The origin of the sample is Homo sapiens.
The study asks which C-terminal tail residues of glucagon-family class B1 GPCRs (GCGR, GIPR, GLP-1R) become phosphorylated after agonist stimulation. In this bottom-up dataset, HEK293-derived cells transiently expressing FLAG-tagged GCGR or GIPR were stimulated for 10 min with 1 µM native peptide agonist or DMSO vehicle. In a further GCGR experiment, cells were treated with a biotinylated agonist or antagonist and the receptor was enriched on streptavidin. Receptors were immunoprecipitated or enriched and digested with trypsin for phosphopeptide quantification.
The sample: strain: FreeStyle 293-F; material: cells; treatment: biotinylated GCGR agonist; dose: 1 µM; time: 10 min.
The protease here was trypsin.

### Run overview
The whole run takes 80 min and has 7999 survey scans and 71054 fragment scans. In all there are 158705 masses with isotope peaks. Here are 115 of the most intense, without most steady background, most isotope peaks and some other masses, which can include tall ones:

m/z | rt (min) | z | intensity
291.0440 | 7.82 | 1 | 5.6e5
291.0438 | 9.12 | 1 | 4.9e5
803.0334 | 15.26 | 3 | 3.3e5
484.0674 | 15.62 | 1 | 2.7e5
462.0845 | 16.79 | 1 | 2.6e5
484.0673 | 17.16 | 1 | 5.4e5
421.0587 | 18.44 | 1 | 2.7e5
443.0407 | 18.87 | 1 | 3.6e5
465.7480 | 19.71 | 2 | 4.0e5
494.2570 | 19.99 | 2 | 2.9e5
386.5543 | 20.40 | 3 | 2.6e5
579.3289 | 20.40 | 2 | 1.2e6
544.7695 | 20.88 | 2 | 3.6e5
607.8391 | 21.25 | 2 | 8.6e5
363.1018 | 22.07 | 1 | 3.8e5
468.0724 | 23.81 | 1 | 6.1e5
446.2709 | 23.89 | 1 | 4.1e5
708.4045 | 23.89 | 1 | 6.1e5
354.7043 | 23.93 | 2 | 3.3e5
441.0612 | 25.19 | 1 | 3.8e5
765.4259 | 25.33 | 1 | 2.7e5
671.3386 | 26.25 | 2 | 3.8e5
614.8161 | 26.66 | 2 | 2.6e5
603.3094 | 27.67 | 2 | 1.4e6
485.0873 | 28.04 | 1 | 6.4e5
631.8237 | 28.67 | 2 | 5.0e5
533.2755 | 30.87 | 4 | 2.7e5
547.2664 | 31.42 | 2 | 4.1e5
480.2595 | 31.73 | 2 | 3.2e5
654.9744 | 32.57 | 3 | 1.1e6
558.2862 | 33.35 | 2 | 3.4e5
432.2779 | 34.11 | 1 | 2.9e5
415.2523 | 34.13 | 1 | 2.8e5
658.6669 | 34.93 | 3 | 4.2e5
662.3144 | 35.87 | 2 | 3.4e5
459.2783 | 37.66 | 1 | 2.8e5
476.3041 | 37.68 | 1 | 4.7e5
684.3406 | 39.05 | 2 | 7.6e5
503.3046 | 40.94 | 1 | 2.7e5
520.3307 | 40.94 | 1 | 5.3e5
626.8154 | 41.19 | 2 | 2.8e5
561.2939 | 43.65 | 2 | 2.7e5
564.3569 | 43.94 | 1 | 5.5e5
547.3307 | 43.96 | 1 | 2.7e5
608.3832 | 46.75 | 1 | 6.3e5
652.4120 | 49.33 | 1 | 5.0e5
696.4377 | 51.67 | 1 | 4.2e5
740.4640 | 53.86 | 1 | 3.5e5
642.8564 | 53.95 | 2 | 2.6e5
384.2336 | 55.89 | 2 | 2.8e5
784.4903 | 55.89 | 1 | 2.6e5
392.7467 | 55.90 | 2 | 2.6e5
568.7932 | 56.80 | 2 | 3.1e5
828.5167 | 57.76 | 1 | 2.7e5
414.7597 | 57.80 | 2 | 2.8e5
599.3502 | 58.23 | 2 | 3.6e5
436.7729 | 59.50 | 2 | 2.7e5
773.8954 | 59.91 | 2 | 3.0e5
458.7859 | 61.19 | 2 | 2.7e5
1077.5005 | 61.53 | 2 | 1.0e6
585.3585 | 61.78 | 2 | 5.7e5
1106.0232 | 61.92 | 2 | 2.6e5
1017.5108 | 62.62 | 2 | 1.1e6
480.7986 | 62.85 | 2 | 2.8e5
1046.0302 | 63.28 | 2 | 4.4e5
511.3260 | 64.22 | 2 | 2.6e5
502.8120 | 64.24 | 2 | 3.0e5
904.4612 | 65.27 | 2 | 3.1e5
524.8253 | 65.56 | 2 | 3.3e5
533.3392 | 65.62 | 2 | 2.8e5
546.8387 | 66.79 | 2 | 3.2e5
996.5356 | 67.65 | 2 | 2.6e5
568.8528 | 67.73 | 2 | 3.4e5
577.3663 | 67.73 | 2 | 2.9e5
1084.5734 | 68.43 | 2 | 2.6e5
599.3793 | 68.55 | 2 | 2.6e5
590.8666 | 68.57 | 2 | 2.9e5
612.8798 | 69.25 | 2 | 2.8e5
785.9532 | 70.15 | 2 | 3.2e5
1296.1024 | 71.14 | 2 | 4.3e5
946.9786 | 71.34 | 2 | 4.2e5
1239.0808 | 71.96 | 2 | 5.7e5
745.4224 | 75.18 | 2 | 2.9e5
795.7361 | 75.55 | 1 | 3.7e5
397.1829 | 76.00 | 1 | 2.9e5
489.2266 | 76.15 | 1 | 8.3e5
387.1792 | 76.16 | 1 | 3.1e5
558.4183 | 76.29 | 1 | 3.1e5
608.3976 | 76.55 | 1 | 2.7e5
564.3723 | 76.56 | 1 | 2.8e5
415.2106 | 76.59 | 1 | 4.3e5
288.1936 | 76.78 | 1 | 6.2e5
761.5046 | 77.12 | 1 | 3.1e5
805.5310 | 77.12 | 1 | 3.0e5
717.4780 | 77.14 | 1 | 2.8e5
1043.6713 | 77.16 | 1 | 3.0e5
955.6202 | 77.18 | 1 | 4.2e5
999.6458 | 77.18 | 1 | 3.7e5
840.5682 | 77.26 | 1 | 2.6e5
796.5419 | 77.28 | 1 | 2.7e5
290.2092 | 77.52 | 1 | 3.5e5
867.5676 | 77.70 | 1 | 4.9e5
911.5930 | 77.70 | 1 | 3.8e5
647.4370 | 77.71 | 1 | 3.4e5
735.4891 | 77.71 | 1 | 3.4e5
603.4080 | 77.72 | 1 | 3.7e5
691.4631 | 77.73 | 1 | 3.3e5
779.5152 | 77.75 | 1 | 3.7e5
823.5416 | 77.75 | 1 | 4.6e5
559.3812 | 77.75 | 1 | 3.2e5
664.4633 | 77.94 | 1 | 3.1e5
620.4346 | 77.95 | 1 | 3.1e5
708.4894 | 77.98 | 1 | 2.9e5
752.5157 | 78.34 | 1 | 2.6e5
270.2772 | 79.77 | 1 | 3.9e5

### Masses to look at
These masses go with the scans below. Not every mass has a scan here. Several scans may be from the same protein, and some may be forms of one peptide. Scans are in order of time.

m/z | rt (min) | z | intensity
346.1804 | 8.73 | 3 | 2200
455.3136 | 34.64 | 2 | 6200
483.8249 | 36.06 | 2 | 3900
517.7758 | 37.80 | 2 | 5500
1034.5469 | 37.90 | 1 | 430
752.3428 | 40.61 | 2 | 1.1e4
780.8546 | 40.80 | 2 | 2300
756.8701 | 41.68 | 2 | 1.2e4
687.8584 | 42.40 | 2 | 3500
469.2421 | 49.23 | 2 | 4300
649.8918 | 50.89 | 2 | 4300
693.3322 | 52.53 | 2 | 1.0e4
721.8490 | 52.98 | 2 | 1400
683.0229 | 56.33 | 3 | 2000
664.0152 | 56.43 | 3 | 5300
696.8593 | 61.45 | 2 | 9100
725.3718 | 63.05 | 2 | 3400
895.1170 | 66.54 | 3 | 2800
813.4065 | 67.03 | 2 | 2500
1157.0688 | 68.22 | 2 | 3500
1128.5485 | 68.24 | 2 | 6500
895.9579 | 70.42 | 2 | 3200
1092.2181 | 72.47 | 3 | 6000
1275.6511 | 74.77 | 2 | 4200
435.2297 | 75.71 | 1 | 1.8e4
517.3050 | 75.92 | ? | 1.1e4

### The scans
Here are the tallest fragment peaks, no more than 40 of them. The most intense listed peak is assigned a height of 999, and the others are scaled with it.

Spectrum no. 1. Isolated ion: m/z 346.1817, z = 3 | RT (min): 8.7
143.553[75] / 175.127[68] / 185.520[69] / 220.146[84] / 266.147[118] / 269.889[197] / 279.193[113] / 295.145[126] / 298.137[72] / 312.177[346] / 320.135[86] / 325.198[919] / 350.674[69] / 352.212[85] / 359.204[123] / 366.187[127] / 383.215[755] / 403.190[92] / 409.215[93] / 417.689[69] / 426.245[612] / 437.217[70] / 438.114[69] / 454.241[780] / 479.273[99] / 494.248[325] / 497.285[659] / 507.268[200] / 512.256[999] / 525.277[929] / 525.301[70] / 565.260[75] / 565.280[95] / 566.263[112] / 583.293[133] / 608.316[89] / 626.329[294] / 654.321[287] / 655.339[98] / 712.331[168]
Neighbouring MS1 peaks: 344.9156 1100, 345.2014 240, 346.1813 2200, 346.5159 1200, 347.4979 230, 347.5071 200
Rank 1: RPAEAEAHR
Conf.: almost certain, 99%
Not ruled out: none found
From: Flotillin-2 (FLOT2, Q14254)
What each peak is: 298.137 -> PAE internal, 312.177 -> y2, 325.198 -> b3, 366.187 -> y3-NH3, 383.215 -> y3, 426.245 -> a4, 437.217 -> b4-NH3, 454.241 -> b4, 494.248 -> y4-H2O, 497.285 -> a5, 507.268 -> b5-H2O, 512.256 -> y4, 525.277 -> b5, 565.280 -> y5-H2O, 566.263 -> y5-NH3, 583.293 -> y5, 626.329 -> a6, 654.321 -> b6, 712.331 -> y6

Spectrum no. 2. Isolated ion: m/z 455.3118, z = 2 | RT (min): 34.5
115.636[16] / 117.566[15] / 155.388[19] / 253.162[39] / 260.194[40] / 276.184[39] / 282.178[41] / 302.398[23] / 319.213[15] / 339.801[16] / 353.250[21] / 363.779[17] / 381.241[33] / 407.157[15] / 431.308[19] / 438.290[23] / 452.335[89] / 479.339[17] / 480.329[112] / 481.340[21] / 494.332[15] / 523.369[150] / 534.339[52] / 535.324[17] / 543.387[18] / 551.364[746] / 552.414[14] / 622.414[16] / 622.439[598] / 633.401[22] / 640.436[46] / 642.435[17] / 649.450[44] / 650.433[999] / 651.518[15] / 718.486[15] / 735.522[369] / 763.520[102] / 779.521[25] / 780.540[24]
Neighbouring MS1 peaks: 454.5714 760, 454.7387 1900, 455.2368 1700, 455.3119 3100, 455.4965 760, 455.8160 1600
Rank 1: LRPIAVIK
Conf.: almost certain, 99%
Not ruled out: none found
From: RNA-splicing ligase RtcB homolog (RTCB, Q9Y3I0)
What each peak is: 253.162 -> b2-NH3, 260.194 -> y2, 276.184 -> b5(2+), 282.178 -> PIA internal, 452.335 -> a4, 480.329 -> b4, 494.332 -> PIAVI internal, 523.369 -> a5, 534.339 -> b5-NH3, 543.387 -> y5, 551.364 -> b5, 622.439 -> a6, 633.401 -> b6-NH3, 640.436 -> y6, 650.433 -> b6, 735.522 -> a7, 763.520 -> b7, 779.521 -> y7-NH3

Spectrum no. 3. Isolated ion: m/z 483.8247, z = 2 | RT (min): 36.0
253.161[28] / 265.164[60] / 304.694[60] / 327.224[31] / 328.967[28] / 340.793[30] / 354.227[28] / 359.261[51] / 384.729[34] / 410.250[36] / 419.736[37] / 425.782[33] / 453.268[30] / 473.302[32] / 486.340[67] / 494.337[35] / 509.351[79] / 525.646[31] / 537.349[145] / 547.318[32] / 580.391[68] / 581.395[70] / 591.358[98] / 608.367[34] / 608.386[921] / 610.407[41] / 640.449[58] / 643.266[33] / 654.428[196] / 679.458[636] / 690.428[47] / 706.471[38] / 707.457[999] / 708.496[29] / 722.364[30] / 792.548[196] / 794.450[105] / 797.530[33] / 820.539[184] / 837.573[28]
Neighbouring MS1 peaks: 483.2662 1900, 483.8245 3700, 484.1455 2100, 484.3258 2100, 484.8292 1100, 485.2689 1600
Relative to scan 2, this peptide measures about 57.03 Da heavier. The peaks in common include scan 2's y6. Moved by the same mass, divided by the ion's charge: scan 2's b4 to 537.349, b5 to 608.386, b5(2+) to 304.694, b6 to 707.457, b7 to 820.539.
Rank 1: [Carbamidomethyl]-LRPIAVIK
Conf.: about even, 55%
Not ruled out: none found
From: RNA-splicing ligase RtcB homolog (RTCB, Q9Y3I0), if the peptide is right
What each peak is: 304.694 -> b5(2+), 354.227 -> b6(2+), 359.261 -> y3, 509.351 -> a4, 537.349 -> b4, 580.391 -> a5, 591.358 -> b5-NH3, 608.386 -> b5, 640.449 -> y6, 679.458 -> a6, 690.428 -> b6-NH3, 707.457 -> b6, 820.539 -> b7

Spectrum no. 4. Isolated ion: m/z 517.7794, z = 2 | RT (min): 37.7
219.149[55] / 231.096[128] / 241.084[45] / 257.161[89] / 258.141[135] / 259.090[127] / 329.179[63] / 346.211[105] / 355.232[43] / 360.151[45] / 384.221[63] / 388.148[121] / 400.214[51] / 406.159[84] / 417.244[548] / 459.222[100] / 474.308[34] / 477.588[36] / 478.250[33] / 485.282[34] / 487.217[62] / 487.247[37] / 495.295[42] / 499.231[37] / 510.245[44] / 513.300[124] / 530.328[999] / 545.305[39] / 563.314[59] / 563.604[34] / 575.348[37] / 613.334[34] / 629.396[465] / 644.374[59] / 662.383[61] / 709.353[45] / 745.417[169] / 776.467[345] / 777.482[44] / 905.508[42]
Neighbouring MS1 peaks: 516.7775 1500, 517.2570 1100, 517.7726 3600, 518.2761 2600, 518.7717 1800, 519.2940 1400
Rank 1: EEFVLAAQK
Conf.: almost certain, 99%
Not ruled out: none found
From: Electrogenic aspartate/glutamate antiporter SLC25A13, mitochondrial (SLC25A13, Q9UJS0)
What each peak is: 231.096 -> a2, 241.084 -> b2-H2O, 257.161 -> y2-H2O, 258.141 -> y2-NH3, 259.090 -> b2, 329.179 -> y3-NH3, 346.211 -> y3, 355.232 -> VLAA internal, 384.221 -> LAAQ internal, 388.148 -> b3-H2O, 400.214 -> y4-NH3, 406.159 -> b3, 417.244 -> y4, 487.217 -> b4-H2O, 513.300 -> y5-NH3, 530.328 -> y5, 629.396 -> y6, 776.467 -> y7, 905.508 -> y8

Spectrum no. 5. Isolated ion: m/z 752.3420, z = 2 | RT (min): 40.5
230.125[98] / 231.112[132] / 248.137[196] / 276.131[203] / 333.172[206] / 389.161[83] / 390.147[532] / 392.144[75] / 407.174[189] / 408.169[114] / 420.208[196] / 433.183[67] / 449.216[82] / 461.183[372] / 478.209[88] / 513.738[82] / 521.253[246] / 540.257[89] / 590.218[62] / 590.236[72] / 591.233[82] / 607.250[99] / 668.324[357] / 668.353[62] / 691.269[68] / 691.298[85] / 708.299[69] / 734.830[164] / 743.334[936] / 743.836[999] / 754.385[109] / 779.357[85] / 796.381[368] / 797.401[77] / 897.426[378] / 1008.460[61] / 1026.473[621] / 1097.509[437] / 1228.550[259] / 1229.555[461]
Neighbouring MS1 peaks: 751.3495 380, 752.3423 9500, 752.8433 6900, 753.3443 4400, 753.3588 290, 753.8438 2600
Rank 1: QFMAETQFTSGEK
Conf.: almost certain, 99%
Not ruled out: none found
From: Caprin-1 (CAPRIN1, Q14444)
What each peak is: 248.137 -> a2, 276.131 -> b2, 333.172 -> y3, 389.161 -> b3-H2O, 390.147 -> b3-NH3, 407.174 -> b3, 420.208 -> y4, 449.216 -> y8(2+), 461.183 -> b4-NH3, 478.209 -> b4, 513.738 -> y9(2+), 521.253 -> y5, 540.257 -> y10-H2O(2+), 590.236 -> b5-NH3, 607.250 -> b5, 668.324 -> y6, 691.269 -> b6-NH3, 708.299 -> b6, 743.334 -> precursor-H2O(2+), 743.836 -> precursor-NH3(2+), 779.357 -> y7-NH3, 796.381 -> y7, 897.426 -> y8, 1008.460 -> y9-H2O, 1026.473 -> y9, 1097.509 -> y10

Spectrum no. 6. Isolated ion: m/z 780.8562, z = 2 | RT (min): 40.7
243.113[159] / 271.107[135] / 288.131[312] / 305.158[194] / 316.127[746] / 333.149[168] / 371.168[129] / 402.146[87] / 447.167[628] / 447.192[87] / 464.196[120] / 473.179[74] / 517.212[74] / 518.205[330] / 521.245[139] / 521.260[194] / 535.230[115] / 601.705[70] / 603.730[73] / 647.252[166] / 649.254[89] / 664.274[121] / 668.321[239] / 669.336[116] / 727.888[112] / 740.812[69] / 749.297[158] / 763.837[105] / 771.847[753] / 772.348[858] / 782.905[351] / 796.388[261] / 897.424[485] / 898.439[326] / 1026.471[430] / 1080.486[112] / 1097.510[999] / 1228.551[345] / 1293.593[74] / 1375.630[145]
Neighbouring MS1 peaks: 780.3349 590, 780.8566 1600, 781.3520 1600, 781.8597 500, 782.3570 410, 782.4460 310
Rank 1: [Carbamidomethyl]-QFMAETQFTSGEK
Conf.: less likely, 35%
Not ruled out: none found
From: Caprin-1 (CAPRIN1, Q14444), if the peptide is right
What each peak is: 305.158 -> a2, 316.127 -> b2-NH3, 333.149 -> b2, 447.167 -> b3-NH3, 464.196 -> b3, 518.205 -> b4-NH3, 521.260 -> y5, 535.230 -> b4, 647.252 -> b5-NH3, 664.274 -> b5, 668.321 -> y6, 771.847 -> precursor-H2O(2+), 772.348 -> precursor-NH3(2+), 796.388 -> y7, 897.424 -> y8, 1026.471 -> y9, 1080.486 -> y10-NH3, 1097.510 -> y10, 1228.551 -> b10, 1375.630 -> y12

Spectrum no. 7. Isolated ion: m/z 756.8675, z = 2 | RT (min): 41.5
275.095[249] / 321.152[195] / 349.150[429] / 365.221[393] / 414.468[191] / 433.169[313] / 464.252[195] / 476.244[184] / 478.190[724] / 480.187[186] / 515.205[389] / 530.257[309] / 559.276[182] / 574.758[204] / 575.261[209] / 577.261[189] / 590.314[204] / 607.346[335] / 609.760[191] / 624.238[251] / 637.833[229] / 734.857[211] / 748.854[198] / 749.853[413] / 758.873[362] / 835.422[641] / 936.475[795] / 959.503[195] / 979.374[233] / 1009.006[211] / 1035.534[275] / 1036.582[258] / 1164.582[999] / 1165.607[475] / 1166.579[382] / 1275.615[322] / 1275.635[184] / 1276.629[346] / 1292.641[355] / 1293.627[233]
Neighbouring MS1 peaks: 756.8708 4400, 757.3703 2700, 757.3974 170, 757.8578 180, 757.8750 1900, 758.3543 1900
Rank 1: [Carbamidomethyl]-YQEVTNNLEFAK
Conf.: highly likely, 90%
Not ruled out: none found
From: Caprin-1 (CAPRIN1, Q14444)
What each peak is: 321.152 -> a2, 349.150 -> b2, 365.221 -> y3, 476.244 -> y4-H2O, 478.190 -> b3, 577.261 -> b4, 590.314 -> y5-NH3, 607.346 -> y5, 637.833 -> y11-H2O(2+), 835.422 -> y7, 936.475 -> y8, 1035.534 -> y9, 1164.582 -> y10, 1275.615 -> y11-NH3, 1276.629 -> y11-NH3 isotope, 1292.641 -> y11

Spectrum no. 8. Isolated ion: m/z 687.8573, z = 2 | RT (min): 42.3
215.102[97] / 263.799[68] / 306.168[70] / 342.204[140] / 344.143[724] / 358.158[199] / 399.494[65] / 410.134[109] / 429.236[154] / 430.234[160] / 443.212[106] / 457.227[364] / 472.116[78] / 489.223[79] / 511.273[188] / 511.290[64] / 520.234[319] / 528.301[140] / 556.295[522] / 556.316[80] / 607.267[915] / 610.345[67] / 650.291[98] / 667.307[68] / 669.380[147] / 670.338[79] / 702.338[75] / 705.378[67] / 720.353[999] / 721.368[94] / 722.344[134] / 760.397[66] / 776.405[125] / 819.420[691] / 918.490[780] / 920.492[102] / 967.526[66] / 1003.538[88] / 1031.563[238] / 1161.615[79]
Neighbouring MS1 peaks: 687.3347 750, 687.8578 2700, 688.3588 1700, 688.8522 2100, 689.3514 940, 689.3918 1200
Rank 1: VDEIVVLSGDNSK
Conf.: almost certain, 99%
Not ruled out: none found
From: Flotillin-2 (FLOT2, Q14254)
What each peak is: 215.102 -> b2, 344.143 -> b3, 358.158 -> DEI internal, 457.227 -> b4, 520.234 -> y5, 528.301 -> a5, 556.295 -> b5, 607.267 -> y6, 702.338 -> y7-H2O, 720.353 -> y7, 819.420 -> y8, 918.490 -> y9, 1031.563 -> y10

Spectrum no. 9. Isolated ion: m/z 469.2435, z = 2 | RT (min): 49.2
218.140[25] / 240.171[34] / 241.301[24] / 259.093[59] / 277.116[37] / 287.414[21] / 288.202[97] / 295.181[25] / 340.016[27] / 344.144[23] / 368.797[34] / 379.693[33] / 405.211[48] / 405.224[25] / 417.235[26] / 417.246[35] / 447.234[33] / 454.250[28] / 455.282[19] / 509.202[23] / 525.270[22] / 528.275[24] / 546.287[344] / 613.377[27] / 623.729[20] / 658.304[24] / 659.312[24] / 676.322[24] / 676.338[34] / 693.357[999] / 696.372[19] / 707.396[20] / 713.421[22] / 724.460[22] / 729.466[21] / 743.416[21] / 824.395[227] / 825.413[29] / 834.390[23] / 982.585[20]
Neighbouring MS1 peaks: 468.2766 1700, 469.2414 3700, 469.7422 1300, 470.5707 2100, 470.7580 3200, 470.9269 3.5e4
Rank 1: LMFEELR
Conf.: almost certain, 99%
Not ruled out: none found
From: RNA-splicing ligase RtcB homolog (RTCB, Q9Y3I0)
What each peak is: 259.093 -> EE internal, 277.116 -> FE internal, 288.202 -> y2, 417.246 -> y3, 528.275 -> y4-H2O, 546.287 -> y4, 676.322 -> y5-NH3, 693.357 -> y5, 824.395 -> y6

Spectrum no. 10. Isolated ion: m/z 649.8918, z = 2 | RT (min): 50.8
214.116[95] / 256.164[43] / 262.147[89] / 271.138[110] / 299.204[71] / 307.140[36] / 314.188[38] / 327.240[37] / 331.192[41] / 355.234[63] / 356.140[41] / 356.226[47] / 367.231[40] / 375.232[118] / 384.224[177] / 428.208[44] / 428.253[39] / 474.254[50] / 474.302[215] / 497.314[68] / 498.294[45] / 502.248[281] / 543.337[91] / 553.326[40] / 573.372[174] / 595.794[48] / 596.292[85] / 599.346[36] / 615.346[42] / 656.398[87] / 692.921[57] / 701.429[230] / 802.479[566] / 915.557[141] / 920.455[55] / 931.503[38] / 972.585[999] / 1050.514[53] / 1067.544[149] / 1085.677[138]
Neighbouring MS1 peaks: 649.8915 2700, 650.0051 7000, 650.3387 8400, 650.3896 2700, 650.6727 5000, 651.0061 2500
Rank 1: AAAIGITQVVISR
Conf.: almost certain, 99%
Not ruled out: none found
From: Sideroflexin-2 (SFXN2, Q96NB2)
What each peak is: 214.116 -> b3, 256.164 -> AAI internal, 262.147 -> y2, 355.234 -> AIGI internal, 356.226 -> a5, 375.232 -> y3, 384.224 -> b5, 428.253 -> TQVV internal, 474.302 -> y4, 497.314 -> b6, 543.337 -> y10(2+), 573.372 -> y5, 701.429 -> y6, 802.479 -> y7, 915.557 -> y8, 972.585 -> y9, 1085.677 -> y10

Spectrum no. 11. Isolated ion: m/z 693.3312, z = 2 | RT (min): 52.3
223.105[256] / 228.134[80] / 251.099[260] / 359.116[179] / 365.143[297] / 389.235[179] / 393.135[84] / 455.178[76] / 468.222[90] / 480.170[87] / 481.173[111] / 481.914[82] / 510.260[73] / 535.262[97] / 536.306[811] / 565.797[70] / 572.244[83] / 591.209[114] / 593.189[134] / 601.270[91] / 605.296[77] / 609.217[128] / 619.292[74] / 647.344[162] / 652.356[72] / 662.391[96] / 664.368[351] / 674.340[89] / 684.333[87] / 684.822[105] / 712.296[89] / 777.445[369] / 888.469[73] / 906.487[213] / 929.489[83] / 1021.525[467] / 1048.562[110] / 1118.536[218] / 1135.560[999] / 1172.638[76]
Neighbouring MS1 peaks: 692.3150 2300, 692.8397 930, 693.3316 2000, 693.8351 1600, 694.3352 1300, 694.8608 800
Rank 1: SYNDELQFLEK
Conf.: almost certain, 99%
Not ruled out: none found
From: RNA-splicing ligase RtcB homolog (RTCB, Q9Y3I0)
What each peak is: 223.105 -> a2, 251.099 -> b2, 359.116 -> NDE internal, 365.143 -> b3, 389.235 -> y3, 480.170 -> b4, 536.306 -> y4, 591.209 -> b5-H2O, 609.217 -> b5, 647.344 -> y5-NH3, 664.368 -> y5, 684.333 -> precursor-H2O(2+), 684.822 -> precursor-NH3(2+), 777.445 -> y6, 888.469 -> y7-H2O, 906.487 -> y7, 1021.525 -> y8, 1118.536 -> y9-NH3, 1135.560 -> y9

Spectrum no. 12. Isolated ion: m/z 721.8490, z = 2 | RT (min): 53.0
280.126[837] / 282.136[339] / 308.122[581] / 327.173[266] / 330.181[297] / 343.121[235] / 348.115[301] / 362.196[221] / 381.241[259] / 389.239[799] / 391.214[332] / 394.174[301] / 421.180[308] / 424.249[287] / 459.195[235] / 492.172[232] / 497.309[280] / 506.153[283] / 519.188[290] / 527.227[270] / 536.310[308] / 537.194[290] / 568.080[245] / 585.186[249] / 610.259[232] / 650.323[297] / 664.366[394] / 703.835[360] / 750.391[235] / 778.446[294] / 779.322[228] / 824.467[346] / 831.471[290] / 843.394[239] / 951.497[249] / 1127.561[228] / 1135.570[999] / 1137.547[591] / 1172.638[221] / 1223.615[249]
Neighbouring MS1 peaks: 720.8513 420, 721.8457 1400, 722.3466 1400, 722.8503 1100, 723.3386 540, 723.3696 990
Rank 1: not identified

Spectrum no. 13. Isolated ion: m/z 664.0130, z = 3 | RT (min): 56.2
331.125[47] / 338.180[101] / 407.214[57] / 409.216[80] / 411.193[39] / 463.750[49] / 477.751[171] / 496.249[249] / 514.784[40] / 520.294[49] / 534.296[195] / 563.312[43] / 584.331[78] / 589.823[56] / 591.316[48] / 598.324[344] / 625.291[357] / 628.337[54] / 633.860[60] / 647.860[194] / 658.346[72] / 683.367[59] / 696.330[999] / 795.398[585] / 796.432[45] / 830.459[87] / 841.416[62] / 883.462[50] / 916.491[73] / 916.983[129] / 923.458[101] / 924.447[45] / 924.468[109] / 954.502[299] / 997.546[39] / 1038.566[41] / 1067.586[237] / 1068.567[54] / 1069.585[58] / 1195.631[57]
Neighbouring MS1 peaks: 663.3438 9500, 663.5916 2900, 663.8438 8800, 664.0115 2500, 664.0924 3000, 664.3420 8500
Rank 1: ASGDSARPVLLQVAESAYR
Conf.: almost certain, 99%
Not ruled out: none found
From: Electrogenic aspartate/glutamate antiporter SLC25A13, mitochondrial (SLC25A13, Q9UJS0)
What each peak is: 331.125 -> b4, 338.180 -> y2, 409.216 -> y3, 477.751 -> b10(2+), 496.249 -> y4, 534.296 -> b11(2+), 598.324 -> b12(2+), 625.291 -> y5, 647.860 -> b13(2+), 658.346 -> precursor-NH3(3+), 683.367 -> b14(2+), 696.330 -> y6, 795.398 -> y7, 830.459 -> y15(2+), 841.416 -> b9, 916.491 -> y17(2+), 923.458 -> y8, 924.468 -> y8 isotope, 954.502 -> b10, 1067.586 -> b11, 1195.631 -> b12

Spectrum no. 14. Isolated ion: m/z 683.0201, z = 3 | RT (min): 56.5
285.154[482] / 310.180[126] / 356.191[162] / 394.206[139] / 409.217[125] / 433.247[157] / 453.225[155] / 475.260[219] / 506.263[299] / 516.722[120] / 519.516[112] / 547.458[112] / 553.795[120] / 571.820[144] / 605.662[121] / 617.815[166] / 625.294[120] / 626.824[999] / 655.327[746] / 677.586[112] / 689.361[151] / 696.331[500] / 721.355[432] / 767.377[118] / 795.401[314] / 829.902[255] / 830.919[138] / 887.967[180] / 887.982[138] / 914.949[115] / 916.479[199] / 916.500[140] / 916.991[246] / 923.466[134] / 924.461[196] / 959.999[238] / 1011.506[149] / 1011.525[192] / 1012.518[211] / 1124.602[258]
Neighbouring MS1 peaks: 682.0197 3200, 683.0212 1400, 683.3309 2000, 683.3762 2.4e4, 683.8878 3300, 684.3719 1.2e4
Relative to scan 13, the neutral mass is about 57.02 Da heavier. The peaks in common include scan 13's y3, y5, y6, y7, y8 and y17(2+). Moved by the same mass, divided by the ion's charge: scan 13's b10 to 1011.525, b10(2+) to 506.263, b11 to 1124.602, b12(2+) to 626.824.
Rank 1: [Carbamidomethyl]-ASGDSARPVLLQVAESAYR
Conf.: highly likely, 85%
Not ruled out: none found
From: Electrogenic aspartate/glutamate antiporter SLC25A13, mitochondrial (SLC25A13, Q9UJS0)
What each peak is: 409.217 -> y3, 453.225 -> y8-H2O(2+), 506.263 -> b10(2+), 553.795 -> b11-H2O(2+), 625.294 -> y5, 626.824 -> b12(2+), 696.331 -> y6, 795.401 -> y7, 887.982 -> y16(2+), 916.479 -> y17(2+), 923.466 -> y8, 959.999 -> y18(2+), 1011.525 -> b10, 1124.602 -> b11

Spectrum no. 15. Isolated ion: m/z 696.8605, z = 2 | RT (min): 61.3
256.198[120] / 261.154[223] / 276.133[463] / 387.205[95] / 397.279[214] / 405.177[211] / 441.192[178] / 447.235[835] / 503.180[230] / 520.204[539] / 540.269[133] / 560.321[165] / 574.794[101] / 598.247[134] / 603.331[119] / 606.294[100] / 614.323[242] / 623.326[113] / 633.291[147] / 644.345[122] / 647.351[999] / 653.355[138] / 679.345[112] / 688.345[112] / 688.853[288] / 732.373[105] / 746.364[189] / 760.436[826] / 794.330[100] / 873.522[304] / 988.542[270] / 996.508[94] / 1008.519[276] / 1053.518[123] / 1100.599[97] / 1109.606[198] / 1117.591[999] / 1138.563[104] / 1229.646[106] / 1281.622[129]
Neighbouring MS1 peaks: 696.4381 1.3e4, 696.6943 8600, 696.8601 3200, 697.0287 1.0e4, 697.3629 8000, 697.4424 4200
Rank 1: FQEDIISIWNK
Conf.: almost certain, 99%
Not ruled out: none found
From: Eukaryotic translation initiation factor 4E type 2 (EIF4E2, O60573)
What each peak is: 261.154 -> y2, 276.133 -> b2, 387.205 -> SIW internal, 405.177 -> b3, 447.235 -> y3, 503.180 -> b4-NH3, 520.204 -> b4, 560.321 -> y4, 614.323 -> y10-H2O(2+), 623.326 -> y10(2+), 633.291 -> b5, 647.351 -> y5, 688.345 -> precursor-NH3(2+), 746.364 -> b6, 760.436 -> y6, 873.522 -> y7, 988.542 -> y8, 1117.591 -> y9

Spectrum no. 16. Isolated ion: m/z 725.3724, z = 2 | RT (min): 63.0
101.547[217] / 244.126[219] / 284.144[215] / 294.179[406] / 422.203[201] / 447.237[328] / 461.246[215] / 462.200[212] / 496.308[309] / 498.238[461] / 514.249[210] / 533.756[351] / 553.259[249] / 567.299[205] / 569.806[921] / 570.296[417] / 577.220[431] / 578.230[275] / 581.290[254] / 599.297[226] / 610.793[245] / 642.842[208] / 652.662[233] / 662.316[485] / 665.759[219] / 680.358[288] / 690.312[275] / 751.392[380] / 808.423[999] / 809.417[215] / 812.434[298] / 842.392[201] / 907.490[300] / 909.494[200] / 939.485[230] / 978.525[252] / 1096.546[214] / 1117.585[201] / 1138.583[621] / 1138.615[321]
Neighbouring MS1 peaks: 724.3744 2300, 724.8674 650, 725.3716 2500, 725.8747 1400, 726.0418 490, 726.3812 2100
Rank 1: [Carbamidomethyl]-FQEDIISIWNK
Conf.: about even, 40%
Not ruled out: none found
From: Eukaryotic translation initiation factor 4E type 2 (EIF4E2, O60573), if the peptide is right
What each peak is: 447.237 -> y3, 462.200 -> b3, 662.316 -> a5, 690.312 -> b5, 1117.585 -> y9

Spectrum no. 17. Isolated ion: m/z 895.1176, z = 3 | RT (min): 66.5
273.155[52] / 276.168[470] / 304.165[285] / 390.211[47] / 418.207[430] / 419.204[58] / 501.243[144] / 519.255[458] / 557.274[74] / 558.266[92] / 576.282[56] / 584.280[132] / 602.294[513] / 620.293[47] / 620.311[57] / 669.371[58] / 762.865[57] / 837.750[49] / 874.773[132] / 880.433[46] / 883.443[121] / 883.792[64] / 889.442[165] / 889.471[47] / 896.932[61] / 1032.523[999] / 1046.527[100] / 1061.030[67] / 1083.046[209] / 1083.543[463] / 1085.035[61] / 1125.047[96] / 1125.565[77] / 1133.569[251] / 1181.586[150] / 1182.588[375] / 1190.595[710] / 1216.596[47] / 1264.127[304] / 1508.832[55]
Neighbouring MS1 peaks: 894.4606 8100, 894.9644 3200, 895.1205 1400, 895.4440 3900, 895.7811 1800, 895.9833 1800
Rank 1: [Carbamidomethyl]-VFNTTPDDLDLHVIYDVSHNIAK
Conf.: about even, 40%
Not ruled out: none found
From: RNA-splicing ligase RtcB homolog (RTCB, Q9Y3I0), if the peptide is right
What each peak is: 276.168 -> a2, 304.165 -> b2, 390.211 -> a3, 418.207 -> b3, 501.243 -> b4-H2O, 519.255 -> b4, 602.294 -> b5-H2O, 620.311 -> b5, 669.371 -> y6, 762.865 -> b13(2+), 889.442 -> precursor-NH3(3+), 1032.523 -> y18(2+), 1046.527 -> y9, 1083.046 -> y19(2+), 1083.543 -> y19(2+) isotope, 1125.047 -> y20-NH3(2+), 1133.569 -> y20(2+), 1181.586 -> y21-H2O(2+), 1190.595 -> y21(2+), 1264.127 -> y22(2+), 1508.832 -> y13

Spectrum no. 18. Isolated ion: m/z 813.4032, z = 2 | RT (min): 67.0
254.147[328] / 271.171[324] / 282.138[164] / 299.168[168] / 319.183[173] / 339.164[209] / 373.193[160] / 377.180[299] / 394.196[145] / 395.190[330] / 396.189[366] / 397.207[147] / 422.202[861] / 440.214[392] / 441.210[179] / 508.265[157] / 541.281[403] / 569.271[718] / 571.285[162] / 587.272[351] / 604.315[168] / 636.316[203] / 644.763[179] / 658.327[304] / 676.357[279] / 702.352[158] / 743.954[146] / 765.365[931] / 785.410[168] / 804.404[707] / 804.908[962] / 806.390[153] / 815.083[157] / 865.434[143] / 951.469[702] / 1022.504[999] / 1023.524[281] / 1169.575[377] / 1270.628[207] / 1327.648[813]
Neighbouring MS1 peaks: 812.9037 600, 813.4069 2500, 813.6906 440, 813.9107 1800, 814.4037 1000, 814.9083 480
Rank 1: [Carbamidomethyl]-QIGTFASVEQFWR
Conf.: less likely, 30%
Not ruled out: none found
From: Eukaryotic translation initiation factor 4E type 2 (EIF4E2, O60573), if the peptide is right
What each peak is: 299.168 -> b2, 339.164 -> b3-NH3, 377.180 -> GTFA internal, 440.214 -> b4-NH3, 508.265 -> y3, 587.272 -> b5-NH3, 604.315 -> b5, 636.316 -> y4, 658.327 -> b6-NH3, 765.365 -> y5, 804.404 -> precursor-H2O(2+), 804.908 -> precursor-NH3(2+), 951.469 -> y7, 1022.504 -> y8, 1169.575 -> y9, 1270.628 -> y10, 1327.648 -> y11

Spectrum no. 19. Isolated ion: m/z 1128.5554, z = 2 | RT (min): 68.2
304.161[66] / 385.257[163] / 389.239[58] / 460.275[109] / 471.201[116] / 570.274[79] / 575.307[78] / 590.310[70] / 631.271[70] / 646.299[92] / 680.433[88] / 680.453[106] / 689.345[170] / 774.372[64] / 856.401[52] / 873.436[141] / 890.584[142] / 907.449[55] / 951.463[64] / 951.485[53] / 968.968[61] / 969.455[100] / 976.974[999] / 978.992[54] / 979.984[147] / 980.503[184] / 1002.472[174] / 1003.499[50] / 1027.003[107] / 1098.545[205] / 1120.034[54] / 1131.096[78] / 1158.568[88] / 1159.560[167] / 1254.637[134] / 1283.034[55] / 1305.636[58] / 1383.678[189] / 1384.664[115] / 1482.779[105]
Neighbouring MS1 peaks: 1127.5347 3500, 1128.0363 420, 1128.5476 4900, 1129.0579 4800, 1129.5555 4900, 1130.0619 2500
Rank 1: GFVPNMQVEGVFYVNDALEK
Conf.: almost certain, 99%
Not ruled out: none found
From: RNA-splicing ligase RtcB homolog (RTCB, Q9Y3I0)
What each peak is: 304.161 -> b3, 389.239 -> y3, 460.275 -> y4, 471.201 -> PNMQ internal, 570.274 -> PNMQV internal, 575.307 -> y5, 590.310 -> y10-H2O(2+), 646.299 -> b6, 689.345 -> y6, 774.372 -> b7, 856.401 -> b8-NH3, 873.436 -> b8, 951.485 -> y8, 976.974 -> y17(2+), 1002.472 -> b9, 1098.545 -> y9, 1120.034 -> precursor-NH3(2+), 1158.568 -> b11, 1254.637 -> y11, 1305.636 -> b12, 1383.678 -> y12

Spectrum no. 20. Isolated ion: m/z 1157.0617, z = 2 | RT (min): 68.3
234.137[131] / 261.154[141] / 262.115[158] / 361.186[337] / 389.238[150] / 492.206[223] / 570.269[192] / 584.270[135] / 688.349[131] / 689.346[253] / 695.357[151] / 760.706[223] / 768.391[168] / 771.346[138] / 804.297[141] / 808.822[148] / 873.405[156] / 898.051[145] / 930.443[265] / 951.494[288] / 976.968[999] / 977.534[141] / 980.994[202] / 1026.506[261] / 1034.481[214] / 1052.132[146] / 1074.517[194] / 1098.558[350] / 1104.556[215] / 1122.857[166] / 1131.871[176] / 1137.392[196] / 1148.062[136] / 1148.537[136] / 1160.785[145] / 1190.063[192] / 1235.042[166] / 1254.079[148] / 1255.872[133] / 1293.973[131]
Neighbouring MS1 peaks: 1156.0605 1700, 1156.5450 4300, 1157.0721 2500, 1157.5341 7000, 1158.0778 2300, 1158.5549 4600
Rank 1: [Carbamidomethyl]-GFVPNMQVEGVFYVNDALEK
Conf.: about even, 40%
Not ruled out: none found
From: RNA-splicing ligase RtcB homolog (RTCB, Q9Y3I0), if the peptide is right
What each peak is: 262.115 -> b2, 361.186 -> b3, 389.238 -> y3, 492.206 -> YVND internal, 570.269 -> PNMQV internal, 689.346 -> y6, 930.443 -> b8, 951.494 -> y8, 976.968 -> y17(2+), 1026.506 -> y18(2+), 1098.558 -> y9, 1148.062 -> precursor-H2O(2+), 1148.537 -> precursor-NH3(2+)

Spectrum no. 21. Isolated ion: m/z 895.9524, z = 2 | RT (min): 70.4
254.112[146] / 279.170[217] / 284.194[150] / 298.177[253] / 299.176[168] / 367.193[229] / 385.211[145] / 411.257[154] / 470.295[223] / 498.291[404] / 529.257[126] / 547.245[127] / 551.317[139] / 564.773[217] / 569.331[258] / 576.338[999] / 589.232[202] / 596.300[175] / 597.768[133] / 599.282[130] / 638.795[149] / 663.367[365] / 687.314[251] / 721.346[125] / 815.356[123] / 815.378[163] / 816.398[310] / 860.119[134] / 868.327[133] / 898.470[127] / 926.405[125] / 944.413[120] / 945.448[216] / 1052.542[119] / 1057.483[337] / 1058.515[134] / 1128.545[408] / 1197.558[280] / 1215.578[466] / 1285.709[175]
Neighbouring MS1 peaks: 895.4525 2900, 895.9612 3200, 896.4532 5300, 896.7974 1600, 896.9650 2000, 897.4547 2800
Rank 1: EAVQC[Carbamidomethyl]VQELASPSLLF
Conf.: highly likely, 90%
Not ruled out: none found
From: Eukaryotic translation initiation factor 4 gamma 1 (EIF4G1, Q04637)
What each peak is: 279.170 -> y2, 298.177 -> PSL internal, 385.211 -> SPSL internal, 411.257 -> PSLL internal, 576.338 -> y5, 663.367 -> y6, 687.314 -> b6, 815.378 -> b7, 926.405 -> b8-H2O, 944.413 -> b8, 1057.483 -> b9, 1128.545 -> b10, 1197.558 -> b11-H2O, 1215.578 -> b11

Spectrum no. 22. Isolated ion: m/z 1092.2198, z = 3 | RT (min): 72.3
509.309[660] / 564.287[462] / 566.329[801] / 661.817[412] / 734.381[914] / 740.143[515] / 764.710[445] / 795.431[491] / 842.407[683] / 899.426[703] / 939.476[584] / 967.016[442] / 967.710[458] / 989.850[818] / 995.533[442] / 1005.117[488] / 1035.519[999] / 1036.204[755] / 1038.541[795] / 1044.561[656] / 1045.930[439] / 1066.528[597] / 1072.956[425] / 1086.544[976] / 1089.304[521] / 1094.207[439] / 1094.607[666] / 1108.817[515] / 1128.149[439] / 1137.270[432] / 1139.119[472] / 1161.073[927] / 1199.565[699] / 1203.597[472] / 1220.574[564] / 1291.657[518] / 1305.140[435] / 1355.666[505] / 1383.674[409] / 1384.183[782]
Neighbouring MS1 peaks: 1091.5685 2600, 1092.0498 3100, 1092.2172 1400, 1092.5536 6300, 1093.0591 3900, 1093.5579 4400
Rank 1: [Carbamidomethyl]-GLPQLGTLGAGNHYAEIQVVDEIFNEYAAK
Conf.: less likely, 30%
Not ruled out: GLPQLGTLGAGNH[Carbamidomethyl]YAEIQVVDEIFNEYAAK [less likely, 5%]
From: RNA-splicing ligase RtcB homolog (RTCB, Q9Y3I0), if the peptide is right
What each peak is, taking the likeliest candidate: 566.329 -> b5, 842.407 -> y7, 939.476 -> b18(2+), 1038.541 -> b20(2+), 1066.528 -> y9-H2O, 1086.544 -> precursor-NH3(3+), 1199.565 -> y10

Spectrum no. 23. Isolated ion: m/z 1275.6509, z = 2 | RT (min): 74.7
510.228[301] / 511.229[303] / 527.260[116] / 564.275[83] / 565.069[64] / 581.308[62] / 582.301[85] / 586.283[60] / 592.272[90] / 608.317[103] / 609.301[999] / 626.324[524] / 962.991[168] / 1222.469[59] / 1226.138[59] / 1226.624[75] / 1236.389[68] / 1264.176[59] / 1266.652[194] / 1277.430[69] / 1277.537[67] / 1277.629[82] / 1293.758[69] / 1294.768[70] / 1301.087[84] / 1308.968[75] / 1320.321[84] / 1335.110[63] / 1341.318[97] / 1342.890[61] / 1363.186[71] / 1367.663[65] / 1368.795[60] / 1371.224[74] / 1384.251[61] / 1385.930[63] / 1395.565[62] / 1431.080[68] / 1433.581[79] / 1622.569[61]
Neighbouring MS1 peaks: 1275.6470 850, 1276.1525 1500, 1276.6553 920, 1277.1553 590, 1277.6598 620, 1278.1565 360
Rank 1: [Carbamidomethyl]-QGLNGVPILSEEELSLLDEFYK
Conf.: less likely, 35%
Not ruled out: none found
From: Caprin-1 (CAPRIN1, Q14444), if the peptide is right
What each peak is: 510.228 -> b5-NH3, 527.260 -> b5, 586.283 -> y4, 608.317 -> b6-H2O, 609.301 -> b6-NH3, 626.324 -> b6, 962.991 -> y16(2+), 1266.652 -> precursor-H2O(2+), 1277.629 -> b12-NH3, 1367.663 -> y11-H2O

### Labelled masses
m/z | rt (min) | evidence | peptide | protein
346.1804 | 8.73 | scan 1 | RPAEAEAHR | FLOT2
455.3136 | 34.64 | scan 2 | LRPIAVIK | RTCB
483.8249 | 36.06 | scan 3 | [Carbamidomethyl]-LRPIAVIK (uncertain) | RTCB, if the peptide is right
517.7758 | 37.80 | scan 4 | EEFVLAAQK | SLC25A13
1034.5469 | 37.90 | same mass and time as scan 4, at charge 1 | EEFVLAAQK | SLC25A13
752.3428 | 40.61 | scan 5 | QFMAETQFTSGEK | CAPRIN1
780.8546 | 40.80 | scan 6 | [Carbamidomethyl]-QFMAETQFTSGEK (only a guess) | CAPRIN1, if the peptide is right
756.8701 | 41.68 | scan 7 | [Carbamidomethyl]-YQEVTNNLEFAK | CAPRIN1
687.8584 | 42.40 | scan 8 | VDEIVVLSGDNSK | FLOT2
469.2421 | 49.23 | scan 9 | LMFEELR | RTCB
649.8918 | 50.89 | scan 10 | AAAIGITQVVISR | SFXN2
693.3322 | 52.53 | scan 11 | SYNDELQFLEK | RTCB
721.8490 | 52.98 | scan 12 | unassigned | -
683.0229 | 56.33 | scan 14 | [Carbamidomethyl]-ASGDSARPVLLQVAESAYR | SLC25A13
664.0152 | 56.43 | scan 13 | ASGDSARPVLLQVAESAYR | SLC25A13
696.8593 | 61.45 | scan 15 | FQEDIISIWNK | EIF4E2
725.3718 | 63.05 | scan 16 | [Carbamidomethyl]-FQEDIISIWNK (only a guess) | EIF4E2, if the peptide is right
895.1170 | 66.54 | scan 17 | [Carbamidomethyl]-VFNTTPDDLDLHVIYDVSHNIAK (only a guess) | RTCB, if the peptide is right
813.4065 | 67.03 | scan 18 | [Carbamidomethyl]-QIGTFASVEQFWR (only a guess) | EIF4E2, if the peptide is right
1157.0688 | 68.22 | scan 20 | [Carbamidomethyl]-GFVPNMQVEGVFYVNDALEK (only a guess) | RTCB, if the peptide is right
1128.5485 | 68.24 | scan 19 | GFVPNMQVEGVFYVNDALEK | RTCB
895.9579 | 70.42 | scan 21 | EAVQC[Carbamidomethyl]VQELASPSLLF | EIF4G1
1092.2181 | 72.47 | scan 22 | [Carbamidomethyl]-GLPQLGTLGAGNHYAEIQVVDEIFNEYAAK (only a guess) | RTCB, if the peptide is right
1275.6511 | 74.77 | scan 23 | [Carbamidomethyl]-QGLNGVPILSEEELSLLDEFYK (only a guess) | CAPRIN1, if the peptide is right
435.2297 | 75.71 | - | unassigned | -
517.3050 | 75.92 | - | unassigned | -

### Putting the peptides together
- Scans 1 and 8: 2 peptides of Flotillin-2 (FLOT2, Q14254). These scans cover residues 288-296 and 378-390 of its 428 residues.
- Scans 2, 9, 11 and 19: 4 peptides of RNA-splicing ligase RtcB homolog (RTCB, Q9Y3I0). These scans cover residues 4-14, 25-51 and 497-504 of its 505 residues. Scans 3, 17, 20 and 22 may belong here too.
- Scans 4, 13 and 14: 2 peptides of Electrogenic aspartate/glutamate antiporter SLC25A13, mitochondrial (SLC25A13, Q9UJS0). These scans cover residues 252-260 and 313-331 of its 675 residues.
- Scans 5 and 7: 2 peptides of Caprin-1 (CAPRIN1, Q14444). These scans cover residues 99-110 and 298-310 of its 709 residues. Scans 6 and 23 may belong here too.